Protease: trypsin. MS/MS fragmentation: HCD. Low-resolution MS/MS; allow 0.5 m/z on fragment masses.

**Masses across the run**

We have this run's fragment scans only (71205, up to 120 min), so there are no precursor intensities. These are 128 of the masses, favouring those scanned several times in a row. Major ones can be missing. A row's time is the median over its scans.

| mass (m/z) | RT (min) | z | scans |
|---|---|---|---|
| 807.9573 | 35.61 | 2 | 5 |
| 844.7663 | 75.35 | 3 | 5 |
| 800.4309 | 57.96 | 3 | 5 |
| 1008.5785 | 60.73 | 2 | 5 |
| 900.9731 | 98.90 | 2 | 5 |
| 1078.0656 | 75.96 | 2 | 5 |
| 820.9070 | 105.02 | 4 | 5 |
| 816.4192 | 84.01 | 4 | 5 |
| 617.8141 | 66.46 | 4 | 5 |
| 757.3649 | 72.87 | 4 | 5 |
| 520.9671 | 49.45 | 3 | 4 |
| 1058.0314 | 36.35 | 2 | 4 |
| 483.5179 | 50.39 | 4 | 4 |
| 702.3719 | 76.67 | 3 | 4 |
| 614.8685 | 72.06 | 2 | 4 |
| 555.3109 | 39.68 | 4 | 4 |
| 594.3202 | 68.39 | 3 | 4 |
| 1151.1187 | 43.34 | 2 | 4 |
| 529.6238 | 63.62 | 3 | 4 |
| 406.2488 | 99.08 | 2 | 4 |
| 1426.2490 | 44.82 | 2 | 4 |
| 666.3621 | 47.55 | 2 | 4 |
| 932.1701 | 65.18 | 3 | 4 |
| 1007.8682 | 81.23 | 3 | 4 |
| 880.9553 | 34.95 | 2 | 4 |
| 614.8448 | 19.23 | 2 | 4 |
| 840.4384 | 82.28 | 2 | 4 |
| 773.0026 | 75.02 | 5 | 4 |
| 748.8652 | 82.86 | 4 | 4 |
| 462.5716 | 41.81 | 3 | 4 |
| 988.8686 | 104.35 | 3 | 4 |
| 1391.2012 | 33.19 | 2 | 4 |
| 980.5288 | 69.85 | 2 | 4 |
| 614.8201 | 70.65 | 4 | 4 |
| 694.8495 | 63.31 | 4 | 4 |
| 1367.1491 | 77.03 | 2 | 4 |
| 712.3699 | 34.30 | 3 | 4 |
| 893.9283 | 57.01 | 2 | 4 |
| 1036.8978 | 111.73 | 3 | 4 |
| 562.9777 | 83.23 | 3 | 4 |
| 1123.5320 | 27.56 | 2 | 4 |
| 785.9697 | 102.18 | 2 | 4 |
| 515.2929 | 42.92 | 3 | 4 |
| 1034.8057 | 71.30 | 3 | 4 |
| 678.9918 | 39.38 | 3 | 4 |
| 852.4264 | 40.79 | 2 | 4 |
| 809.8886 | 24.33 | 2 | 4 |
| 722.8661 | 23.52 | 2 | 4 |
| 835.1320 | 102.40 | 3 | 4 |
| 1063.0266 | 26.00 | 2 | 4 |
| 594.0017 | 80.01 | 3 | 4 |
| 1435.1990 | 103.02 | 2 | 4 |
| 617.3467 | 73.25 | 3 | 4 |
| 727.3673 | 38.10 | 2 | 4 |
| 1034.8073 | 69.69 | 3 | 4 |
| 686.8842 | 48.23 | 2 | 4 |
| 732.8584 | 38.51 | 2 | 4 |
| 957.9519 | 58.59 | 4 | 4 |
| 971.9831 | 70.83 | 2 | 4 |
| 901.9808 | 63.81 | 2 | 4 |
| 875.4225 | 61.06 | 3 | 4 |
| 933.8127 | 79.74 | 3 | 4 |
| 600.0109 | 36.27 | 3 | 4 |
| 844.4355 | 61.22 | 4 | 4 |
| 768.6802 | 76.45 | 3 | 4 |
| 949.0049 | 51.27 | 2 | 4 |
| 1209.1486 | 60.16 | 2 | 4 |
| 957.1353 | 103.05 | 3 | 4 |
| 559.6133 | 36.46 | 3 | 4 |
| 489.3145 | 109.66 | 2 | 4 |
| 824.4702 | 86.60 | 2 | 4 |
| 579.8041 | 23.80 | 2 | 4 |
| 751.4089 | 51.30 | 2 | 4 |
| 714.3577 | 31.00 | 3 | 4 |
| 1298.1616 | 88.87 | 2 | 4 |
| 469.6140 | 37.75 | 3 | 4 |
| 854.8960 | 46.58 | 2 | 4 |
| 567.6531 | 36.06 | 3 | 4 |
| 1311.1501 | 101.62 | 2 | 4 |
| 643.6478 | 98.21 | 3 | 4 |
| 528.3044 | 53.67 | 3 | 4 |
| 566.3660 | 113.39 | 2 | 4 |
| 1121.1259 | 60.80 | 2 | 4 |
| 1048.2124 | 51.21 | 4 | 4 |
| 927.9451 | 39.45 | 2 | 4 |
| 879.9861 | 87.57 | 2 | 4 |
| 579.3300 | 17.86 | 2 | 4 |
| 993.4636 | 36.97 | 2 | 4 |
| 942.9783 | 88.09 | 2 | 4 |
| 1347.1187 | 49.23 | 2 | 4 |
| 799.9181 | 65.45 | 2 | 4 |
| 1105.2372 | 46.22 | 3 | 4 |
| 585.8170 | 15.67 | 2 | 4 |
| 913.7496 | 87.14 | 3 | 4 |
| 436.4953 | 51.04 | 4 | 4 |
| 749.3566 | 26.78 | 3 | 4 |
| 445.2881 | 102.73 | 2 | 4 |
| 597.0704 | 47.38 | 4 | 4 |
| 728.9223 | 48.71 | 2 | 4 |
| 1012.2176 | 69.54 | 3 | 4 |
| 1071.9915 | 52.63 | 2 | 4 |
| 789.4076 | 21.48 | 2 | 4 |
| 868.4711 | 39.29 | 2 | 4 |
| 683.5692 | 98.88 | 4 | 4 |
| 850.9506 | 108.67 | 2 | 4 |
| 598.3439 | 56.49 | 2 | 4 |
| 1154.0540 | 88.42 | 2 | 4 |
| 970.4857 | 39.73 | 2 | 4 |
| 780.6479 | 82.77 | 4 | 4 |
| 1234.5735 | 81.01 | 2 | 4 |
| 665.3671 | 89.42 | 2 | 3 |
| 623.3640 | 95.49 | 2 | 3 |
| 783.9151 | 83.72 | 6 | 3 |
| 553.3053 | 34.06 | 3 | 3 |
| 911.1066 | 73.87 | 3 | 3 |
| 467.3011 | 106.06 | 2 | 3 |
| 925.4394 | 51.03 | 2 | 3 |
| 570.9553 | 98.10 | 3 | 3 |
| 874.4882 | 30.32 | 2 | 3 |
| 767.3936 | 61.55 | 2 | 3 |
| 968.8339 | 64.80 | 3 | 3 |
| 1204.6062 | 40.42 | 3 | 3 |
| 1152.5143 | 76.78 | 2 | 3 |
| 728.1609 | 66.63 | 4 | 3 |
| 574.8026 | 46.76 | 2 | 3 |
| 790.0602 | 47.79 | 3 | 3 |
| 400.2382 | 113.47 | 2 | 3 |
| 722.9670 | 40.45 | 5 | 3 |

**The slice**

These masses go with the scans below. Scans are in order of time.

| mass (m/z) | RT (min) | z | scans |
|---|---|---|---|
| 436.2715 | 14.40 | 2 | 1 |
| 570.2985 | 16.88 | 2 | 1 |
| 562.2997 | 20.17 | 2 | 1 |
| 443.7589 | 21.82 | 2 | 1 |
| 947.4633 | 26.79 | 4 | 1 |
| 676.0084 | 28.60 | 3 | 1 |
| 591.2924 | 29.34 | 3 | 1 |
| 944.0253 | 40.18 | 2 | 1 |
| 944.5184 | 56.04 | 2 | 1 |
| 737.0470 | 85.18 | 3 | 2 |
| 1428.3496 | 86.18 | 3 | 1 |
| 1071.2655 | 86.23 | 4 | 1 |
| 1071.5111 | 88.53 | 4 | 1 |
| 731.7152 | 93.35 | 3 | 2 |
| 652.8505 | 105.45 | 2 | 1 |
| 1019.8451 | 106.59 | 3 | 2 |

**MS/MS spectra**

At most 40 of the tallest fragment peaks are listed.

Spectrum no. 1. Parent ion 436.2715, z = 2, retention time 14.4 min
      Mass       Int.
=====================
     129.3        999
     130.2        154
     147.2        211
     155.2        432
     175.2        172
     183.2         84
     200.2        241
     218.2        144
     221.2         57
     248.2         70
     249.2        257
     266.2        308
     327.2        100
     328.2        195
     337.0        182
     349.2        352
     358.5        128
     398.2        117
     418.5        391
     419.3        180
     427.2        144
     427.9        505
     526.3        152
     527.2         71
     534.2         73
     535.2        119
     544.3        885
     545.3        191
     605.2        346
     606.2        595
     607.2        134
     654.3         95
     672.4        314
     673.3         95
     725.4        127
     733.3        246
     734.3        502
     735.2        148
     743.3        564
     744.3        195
ID: KAKPTQAK [high]
Interpreted peaks:
147.2 → y1
218.2 → y2
544.3 → y5
672.4 → y6
337.0 → y6 2+
743.3 → y7
200.2 → b2
328.2 → b3
526.3 → b5
654.3 → b6
725.4 → b7
183.2 → b2-NH3
427.2 → prec-H2O 2+
545.3 → y5 13C
673.3 → y6 13C
744.3 → y7 13C

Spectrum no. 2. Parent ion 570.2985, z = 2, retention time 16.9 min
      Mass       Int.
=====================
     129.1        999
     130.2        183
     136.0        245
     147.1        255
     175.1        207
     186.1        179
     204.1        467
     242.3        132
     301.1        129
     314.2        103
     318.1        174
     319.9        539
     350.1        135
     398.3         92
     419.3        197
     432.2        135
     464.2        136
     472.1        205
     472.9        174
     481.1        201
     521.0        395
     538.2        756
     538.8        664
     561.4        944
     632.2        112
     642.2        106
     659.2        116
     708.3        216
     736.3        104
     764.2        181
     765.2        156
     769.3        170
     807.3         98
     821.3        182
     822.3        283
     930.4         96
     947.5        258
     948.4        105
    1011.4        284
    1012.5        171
ID: KGM[Oxidation]VLNYNGK [high]
Interpreted peaks:
147.1 → y1
204.1 → y2
318.1 → y3
481.1 → y4
708.3 → y6
807.3 → y7
1011.4 → y9
186.1 → b2
432.2 → b4
659.2 → b6
822.3 → b7
129.1 → y1-H2O
301.1 → y3-NH3
464.2 → y4-NH3
642.2 → b6-NH3
561.4 → prec-H2O 2+
136.0 → immonium Y
1012.5 → y9 13C

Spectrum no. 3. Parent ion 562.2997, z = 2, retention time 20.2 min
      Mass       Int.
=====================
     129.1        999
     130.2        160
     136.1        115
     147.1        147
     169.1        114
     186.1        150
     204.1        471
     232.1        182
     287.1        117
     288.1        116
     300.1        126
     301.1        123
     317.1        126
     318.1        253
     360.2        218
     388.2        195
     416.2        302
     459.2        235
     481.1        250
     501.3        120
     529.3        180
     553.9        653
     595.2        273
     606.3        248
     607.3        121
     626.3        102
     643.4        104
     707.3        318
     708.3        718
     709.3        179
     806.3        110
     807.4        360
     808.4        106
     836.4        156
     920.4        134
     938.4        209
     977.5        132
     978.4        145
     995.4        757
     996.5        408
Against scan 2, this peptide measures about 16.00 Da lighter. The peaks in common include scan 2's b2, y1, y2, y3, y4, y6 and y7. Shifted by that mass: that scan's b4 to 416.2, b6 to 643.4, b7 to 806.3, y9 to 995.4.
ID: KGMVLNYNGK [high]
Interpreted peaks:
147.1 → y1
204.1 → y2
318.1 → y3
481.1 → y4
595.2 → y5
708.3 → y6
807.4 → y7
938.4 → y8
995.4 → y9
186.1 → b2
317.1 → b3
416.2 → b4
529.3 → b5
643.4 → b6
806.3 → b7
920.4 → b8
977.5 → b9
129.1 → y1-H2O
978.4 → y9-NH3
169.1 → b2-NH3
626.3 → b6-NH3
388.2 → a4
300.1 → b3-NH3 or y3-H2O
136.1 → immonium Y
709.3 → y6 13C
808.4 → y7 13C
996.5 → y9 13C

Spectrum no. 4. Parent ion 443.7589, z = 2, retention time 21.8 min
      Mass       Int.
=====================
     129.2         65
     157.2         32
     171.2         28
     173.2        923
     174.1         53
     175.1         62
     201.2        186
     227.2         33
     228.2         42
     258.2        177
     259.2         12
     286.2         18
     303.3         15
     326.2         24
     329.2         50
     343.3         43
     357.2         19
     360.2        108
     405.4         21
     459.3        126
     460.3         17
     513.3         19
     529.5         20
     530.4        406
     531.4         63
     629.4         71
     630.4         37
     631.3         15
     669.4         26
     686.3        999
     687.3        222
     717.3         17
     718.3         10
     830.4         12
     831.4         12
ID: SIGVAVGQR [high]
Interpreted peaks:
175.1 → y1
303.3 → y2
360.2 → y3
459.3 → y4
530.4 → y5
629.4 → y6
686.3 → y7
201.2 → b2
258.2 → b3
357.2 → b4
157.2 → y1-H2O
343.3 → y3-NH3
669.4 → y7-NH3
173.2 → a2
329.2 → a4
460.3 → y4 13C
531.4 → y5 13C
630.4 → y6 13C
687.3 → y7 13C

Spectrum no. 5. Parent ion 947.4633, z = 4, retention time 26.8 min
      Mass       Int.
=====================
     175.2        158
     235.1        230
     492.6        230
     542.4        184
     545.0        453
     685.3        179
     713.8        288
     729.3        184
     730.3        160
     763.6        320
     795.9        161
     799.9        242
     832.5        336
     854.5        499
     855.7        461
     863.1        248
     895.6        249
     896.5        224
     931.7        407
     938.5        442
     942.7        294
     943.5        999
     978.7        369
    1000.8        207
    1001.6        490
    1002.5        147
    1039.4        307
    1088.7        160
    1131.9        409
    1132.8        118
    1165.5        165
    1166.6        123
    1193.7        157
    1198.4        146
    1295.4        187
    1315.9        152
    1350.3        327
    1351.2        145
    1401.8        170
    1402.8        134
ID: NRGSGFGHNGVDGNGVGQSQAGSGSTPSEPHPVLEKLR [fairly high]
Interpreted peaks:
175.2 → y1
854.5 → y7
1088.7 → y9
1401.8 → y12
931.7 → y18 2+
1039.4 → y20 2+
1131.9 → y22 2+
1295.4 → y26 2+
492.6 → b10 2+
542.4 → b11 2+
1198.4 → b12
685.3 → b14 2+
713.8 → b15 2+
763.6 → b16 2+
1193.7 → b26 2+
1350.3 → b29 2+
978.7 → b31 3+
545.0 → y9 2+ or y4
1402.8 → y12 13C

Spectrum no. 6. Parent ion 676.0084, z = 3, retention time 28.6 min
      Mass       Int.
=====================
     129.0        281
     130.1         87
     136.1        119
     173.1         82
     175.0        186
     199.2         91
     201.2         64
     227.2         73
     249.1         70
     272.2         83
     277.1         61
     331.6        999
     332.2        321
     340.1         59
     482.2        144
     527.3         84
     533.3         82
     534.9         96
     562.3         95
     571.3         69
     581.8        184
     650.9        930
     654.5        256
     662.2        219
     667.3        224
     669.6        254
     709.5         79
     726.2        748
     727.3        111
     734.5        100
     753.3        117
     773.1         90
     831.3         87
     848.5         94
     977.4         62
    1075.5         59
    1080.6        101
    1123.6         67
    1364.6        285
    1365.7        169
ID: RLPDEDPQNLADPAYRR [high]
Interpreted peaks:
175.0 → y1
662.2 → y5
331.6 → y5 2+
1075.5 → y9
650.9 → y11 2+
773.1 → y13 2+
482.2 → b4
726.2 → b6
533.3 → b9 2+
1364.6 → b12
831.3 → y7-NH3
129.0 → a1
848.5 → y7 or b15 2+
136.1 → immonium Y
727.3 → b6 13C
1365.7 → b12 13C

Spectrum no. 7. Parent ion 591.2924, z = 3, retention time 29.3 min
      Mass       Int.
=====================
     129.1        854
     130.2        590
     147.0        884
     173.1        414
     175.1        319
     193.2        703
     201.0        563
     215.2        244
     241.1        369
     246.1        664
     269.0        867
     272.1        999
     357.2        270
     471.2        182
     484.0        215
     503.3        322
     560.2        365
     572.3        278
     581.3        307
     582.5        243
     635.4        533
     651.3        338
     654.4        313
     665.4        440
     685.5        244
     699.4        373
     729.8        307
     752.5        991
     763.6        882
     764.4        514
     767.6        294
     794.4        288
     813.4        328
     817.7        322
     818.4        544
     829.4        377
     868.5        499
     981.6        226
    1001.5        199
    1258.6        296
ID: HMSDETARIIDQEVK [high]
Interpreted peaks:
147.0 → y1
246.1 → y2
503.3 → y4
651.3 → y11 2+
752.5 → y13 2+
818.4 → y14 2+
269.0 → b2
471.2 → b4
635.4 → b11 2+
699.4 → b12 2+
763.6 → b13 2+
813.4 → b14 2+
129.1 → y1-H2O
357.2 → y3-H2O
241.1 → a2
572.3 → a5

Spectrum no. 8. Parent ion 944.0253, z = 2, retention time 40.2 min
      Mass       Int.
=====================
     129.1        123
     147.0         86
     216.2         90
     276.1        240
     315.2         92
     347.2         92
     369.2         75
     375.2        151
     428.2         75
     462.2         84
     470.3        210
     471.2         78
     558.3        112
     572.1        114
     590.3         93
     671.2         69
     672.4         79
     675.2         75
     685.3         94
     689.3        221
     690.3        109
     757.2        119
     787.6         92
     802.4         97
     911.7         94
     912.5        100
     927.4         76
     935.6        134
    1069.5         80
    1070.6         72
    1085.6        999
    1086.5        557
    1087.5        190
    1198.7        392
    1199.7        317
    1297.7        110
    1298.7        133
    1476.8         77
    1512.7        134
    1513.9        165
ID: GAFVSQVLPNSSAAK[Acetyl]AGIK [medium]
Interpreted peaks:
147.0 → y1
558.3 → y5
787.6 → y8
1085.6 → y11
1198.7 → y12
1297.7 → y13
1512.7 → y15
757.2 → y15 2+
276.1 → b3
375.2 → b4
462.2 → b5
590.3 → b6
689.3 → b7
802.4 → b8
572.1 → b6-H2O
671.2 → b7-H2O
672.4 → b7-NH3
347.2 → a4
129.1 → b2 or y1-H2O
690.3 → b7 13C
1086.5 → y11 13C
1199.7 → y12 13C

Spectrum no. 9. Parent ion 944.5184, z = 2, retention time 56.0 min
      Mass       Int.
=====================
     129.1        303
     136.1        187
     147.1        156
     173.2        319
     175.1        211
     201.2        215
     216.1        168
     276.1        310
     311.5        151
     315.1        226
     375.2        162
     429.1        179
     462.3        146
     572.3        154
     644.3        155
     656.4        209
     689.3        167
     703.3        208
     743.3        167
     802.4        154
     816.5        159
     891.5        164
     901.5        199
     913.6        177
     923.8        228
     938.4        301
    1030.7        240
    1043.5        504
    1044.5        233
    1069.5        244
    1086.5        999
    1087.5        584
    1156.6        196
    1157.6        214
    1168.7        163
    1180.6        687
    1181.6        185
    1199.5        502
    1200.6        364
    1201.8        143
ID: GAFVSQVLPNSSAAK[Carbamyl]AGIK [very low]
Interpreted peaks:
147.1 → y1
1086.5 → y11
1199.5 → y12
129.1 → b2
276.1 → b3
375.2 → b4
462.3 → b5
689.3 → b7
802.4 → b8
1069.5 → y11-NH3
572.3 → b6-H2O
1087.5 → y11 13C
1200.6 → y12 13C

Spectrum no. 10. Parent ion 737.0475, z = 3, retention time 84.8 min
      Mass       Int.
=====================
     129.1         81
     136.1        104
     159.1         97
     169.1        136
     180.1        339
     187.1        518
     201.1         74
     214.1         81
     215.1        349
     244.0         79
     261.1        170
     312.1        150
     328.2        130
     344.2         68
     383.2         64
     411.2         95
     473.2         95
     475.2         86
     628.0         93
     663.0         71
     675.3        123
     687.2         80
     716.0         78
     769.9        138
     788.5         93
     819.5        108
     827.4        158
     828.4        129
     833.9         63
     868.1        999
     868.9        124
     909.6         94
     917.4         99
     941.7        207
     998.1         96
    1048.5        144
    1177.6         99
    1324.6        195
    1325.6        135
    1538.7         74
ID: TIIM[Oxidation]PVDVFEMELSDKAVR [high]
Interpreted peaks:
473.2 → y4
675.3 → y6
788.5 → y7
917.4 → y8
1048.5 → y9
1177.6 → y10
1324.6 → y11
663.0 → y11 2+
1538.7 → y13
769.9 → y13 2+
819.5 → y14 2+
868.1 → y15 2+
941.7 → y16 2+
628.0 → y16 3+
998.1 → y17 2+
215.1 → b2
328.2 → b3
475.2 → b4
344.2 → y9-H2O 3+
187.1 → a2
1325.6 → y11 13C

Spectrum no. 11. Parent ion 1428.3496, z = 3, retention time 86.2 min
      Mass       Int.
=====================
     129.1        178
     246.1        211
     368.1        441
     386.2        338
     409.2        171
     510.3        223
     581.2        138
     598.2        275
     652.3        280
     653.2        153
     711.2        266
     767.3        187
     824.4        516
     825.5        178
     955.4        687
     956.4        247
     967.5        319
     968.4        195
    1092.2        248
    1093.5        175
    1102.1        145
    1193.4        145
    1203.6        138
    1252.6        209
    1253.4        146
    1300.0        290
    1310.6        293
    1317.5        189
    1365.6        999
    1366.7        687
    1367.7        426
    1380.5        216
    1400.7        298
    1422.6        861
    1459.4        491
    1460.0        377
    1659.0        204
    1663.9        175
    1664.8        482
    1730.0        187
ID: KGVTPDIIMPTGN[Deamidated]EETETGEKFEDNALPWDSIDAATYVK [low] / KGVTPDIIMPTGNEETETGEKFEDNALPWDSIDAATYVK as its M+1 isotope [very low]
Interpreted peaks, taking the likeliest candidate:
246.1 → y2
409.2 → y3
510.3 → y4
581.2 → y5
652.3 → y6
767.3 → y7
967.5 → y9
1365.6 → y12
1663.9 → y15
1092.2 → y19 2+
1664.8 → y30 2+
386.2 → b4
598.2 → b6
711.2 → b7
824.4 → b8
955.4 → b9
1310.6 → b24 2+
1459.4 → b27 2+
1659.0 → b30 2+
129.1 → y1-H2O
368.1 → b4-H2O
1300.0 → y23 2+ or y35 3+
1422.6 → prec-H2O 3+
653.2 → y6 13C
825.5 → b8 13C
956.4 → b9 13C
968.4 → y9 13C
1366.7 → y12 13C

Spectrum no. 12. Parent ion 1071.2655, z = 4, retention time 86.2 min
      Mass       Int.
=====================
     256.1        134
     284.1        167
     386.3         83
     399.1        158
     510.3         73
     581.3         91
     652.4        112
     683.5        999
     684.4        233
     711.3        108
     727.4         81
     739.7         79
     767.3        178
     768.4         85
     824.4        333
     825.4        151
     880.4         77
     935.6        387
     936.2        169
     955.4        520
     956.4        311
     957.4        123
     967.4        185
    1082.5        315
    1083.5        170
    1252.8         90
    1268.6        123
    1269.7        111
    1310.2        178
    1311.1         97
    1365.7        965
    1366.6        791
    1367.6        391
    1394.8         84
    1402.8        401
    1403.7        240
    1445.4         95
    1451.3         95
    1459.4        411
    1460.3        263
ID: KGVTPDIIMPTGNEETETGEKFEDNALPWDSIDAATYVK [high]
Interpreted peaks:
510.3 → y4
256.1 → y4 2+
581.3 → y5
652.4 → y6
767.3 → y7
880.4 → y8
967.4 → y9
1082.5 → y10
1268.6 → y11
1365.7 → y12
683.5 → y12 2+
739.7 → y13 2+
386.3 → b4
711.3 → b7
824.4 → b8
955.4 → b9
727.4 → b14 2+
1252.8 → b23 2+
1310.2 → b24 2+
1402.8 → b26 2+
935.6 → b26 3+
1459.4 → b27 2+
768.4 → y7 13C
825.4 → b8 13C
956.4 → b9 13C
1083.5 → y10 13C
1269.7 → y11 13C
1366.6 → y12 13C

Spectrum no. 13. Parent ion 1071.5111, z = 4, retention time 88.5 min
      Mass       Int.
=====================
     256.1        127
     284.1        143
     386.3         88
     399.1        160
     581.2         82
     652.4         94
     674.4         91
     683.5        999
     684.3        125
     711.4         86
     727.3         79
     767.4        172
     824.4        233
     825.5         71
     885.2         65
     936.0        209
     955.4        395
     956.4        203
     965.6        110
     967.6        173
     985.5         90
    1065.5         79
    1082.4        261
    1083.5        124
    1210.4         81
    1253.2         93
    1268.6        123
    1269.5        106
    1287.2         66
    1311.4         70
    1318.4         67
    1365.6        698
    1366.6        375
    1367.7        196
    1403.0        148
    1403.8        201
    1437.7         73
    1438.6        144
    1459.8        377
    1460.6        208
ID: KGVTPDIIMPTGNEETETGEKFEDN[Deamidated]ALPWDSIDAATYVK [low] / KGVTPDIIMPTGN[Deamidated]EETETGEKFEDNALPWDSIDAATYVK [very low]
Interpreted peaks, taking the likeliest candidate:
256.1 → y4 2+
581.2 → y5
652.4 → y6
767.4 → y7
967.6 → y9
1082.4 → y10
1268.6 → y11
1365.6 → y12
683.5 → y12 2+
386.3 → b4
711.4 → b7
824.4 → b8
955.4 → b9
727.3 → b14 2+
1403.0 → b26 2+
936.0 → b26 3+
1459.8 → b27 2+
1065.5 → y10-NH3
825.5 → b8 13C
956.4 → b9 13C
1083.5 → y10 13C
1269.5 → y11 13C
1366.6 → y12 13C

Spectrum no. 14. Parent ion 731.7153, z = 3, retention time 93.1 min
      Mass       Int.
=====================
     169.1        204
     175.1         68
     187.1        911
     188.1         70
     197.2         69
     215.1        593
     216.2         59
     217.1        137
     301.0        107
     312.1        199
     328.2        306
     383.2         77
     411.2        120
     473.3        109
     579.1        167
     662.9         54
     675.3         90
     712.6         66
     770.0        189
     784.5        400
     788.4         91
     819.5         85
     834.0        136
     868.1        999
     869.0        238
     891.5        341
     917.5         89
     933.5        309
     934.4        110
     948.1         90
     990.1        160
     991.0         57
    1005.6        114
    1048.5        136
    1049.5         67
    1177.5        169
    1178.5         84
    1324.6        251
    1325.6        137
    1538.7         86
Relative to scan 10, this peptide measures about 16.00 Da lighter. Shared peaks include scan 10's y9, y10, y11, y11 2+, y13, y13 2+, y14 2+ and y15 2+. Moved by the same mass, divided by the ion's charge: scan 10's y16 2+ to 933.5, y17 2+ to 990.1.
ID: TIIMPVDVFEMELSDKAVR [high]
Interpreted peaks:
175.1 → y1
473.3 → y4
675.3 → y6
788.4 → y7
917.5 → y8
1048.5 → y9
1177.5 → y10
1324.6 → y11
662.9 → y11 2+
712.6 → y12 2+
1538.7 → y13
770.0 → y13 2+
819.5 → y14 2+
868.1 → y15 2+
579.1 → y15 3+
933.5 → y16 2+
990.1 → y17 2+
215.1 → b2
328.2 → b3
197.2 → b2-H2O
187.1 → a2
1049.5 → y9 13C
1178.5 → y10 13C
1325.6 → y11 13C

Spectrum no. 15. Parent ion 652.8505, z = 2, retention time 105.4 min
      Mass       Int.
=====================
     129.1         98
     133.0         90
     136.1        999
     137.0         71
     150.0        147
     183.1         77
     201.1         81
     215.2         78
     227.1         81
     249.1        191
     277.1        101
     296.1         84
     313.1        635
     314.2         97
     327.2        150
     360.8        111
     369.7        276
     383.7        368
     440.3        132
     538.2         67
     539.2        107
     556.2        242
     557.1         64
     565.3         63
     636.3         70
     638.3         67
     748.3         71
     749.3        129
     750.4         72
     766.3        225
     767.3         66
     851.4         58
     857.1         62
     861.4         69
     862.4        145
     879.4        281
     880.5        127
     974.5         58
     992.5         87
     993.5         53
ID: QIAENPILLYM [high]
Interpreted peaks:
150.0 → y1
313.1 → y2
539.2 → y4
749.3 → y6
556.2 → b5
766.3 → b7
879.4 → b8
133.0 → y1-NH3
296.1 → b3-NH3
538.2 → b5-H2O
636.3 → b6-NH3
748.3 → b7-H2O
861.4 → b8-H2O
862.4 → b8-NH3
851.4 → a8
992.5 → b9 or y8
136.1 → immonium Y
557.1 → b5 13C
750.4 → y6 13C
767.3 → b7 13C
880.5 → b8 13C

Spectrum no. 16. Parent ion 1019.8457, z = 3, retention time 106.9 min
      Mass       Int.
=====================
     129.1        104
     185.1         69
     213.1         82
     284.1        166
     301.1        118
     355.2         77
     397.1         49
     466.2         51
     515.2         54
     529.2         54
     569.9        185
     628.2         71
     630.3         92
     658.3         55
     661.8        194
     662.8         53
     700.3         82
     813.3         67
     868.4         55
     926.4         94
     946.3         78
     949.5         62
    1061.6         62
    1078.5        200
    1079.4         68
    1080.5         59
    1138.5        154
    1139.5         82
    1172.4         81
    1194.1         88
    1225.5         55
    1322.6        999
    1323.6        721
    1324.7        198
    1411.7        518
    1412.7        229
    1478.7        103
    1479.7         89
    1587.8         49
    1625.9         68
ID: VGDKTTFSLEPDAAFGVPSPDLIQYFSR [fairly high]
Interpreted peaks:
700.3 → y5
926.4 → y7
1138.5 → y9
569.9 → y9 2+
1225.5 → y10
1322.6 → y11
661.8 → y11 2+
1478.7 → y13
1625.9 → y14
949.5 → b9
1078.5 → b10
868.4 → b17 2+
129.1 → a2
1079.4 → b10 13C
1139.5 → y9 13C
1323.6 → y11 13C

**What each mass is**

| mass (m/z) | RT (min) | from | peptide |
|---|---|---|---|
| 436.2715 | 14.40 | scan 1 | KAKPTQAK |
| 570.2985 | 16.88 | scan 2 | KGM[Oxidation]VLNYNGK |
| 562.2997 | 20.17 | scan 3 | KGMVLNYNGK |
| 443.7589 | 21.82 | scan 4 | SIGVAVGQR |
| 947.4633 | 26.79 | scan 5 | NRGSGFGHNGVDGNGVGQSQAGSGSTPSEPHPVLEKLR |
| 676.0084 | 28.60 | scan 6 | RLPDEDPQNLADPAYRR |
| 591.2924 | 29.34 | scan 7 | HMSDETARIIDQEVK |
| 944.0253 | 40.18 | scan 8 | GAFVSQVLPNSSAAK[Acetyl]AGIK (uncertain) |
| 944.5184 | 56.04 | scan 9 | GAFVSQVLPNSSAAK[Carbamyl]AGIK (only a guess) |
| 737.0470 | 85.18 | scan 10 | TIIM[Oxidation]PVDVFEMELSDKAVR |
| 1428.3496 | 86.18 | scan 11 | KGVTPDIIMPTGN[Deamidated]EETETGEKFEDNALPWDSIDAATYVK (uncertain) |
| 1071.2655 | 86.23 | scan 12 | KGVTPDIIMPTGNEETETGEKFEDNALPWDSIDAATYVK |
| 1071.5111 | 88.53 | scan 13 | KGVTPDIIMPTGNEETETGEKFEDN[Deamidated]ALPWDSIDAATYVK (only a guess) |
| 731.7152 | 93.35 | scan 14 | TIIMPVDVFEMELSDKAVR |
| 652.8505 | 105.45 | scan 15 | QIAENPILLYM |
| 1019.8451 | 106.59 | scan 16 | VGDKTTFSLEPDAAFGVPSPDLIQYFSR |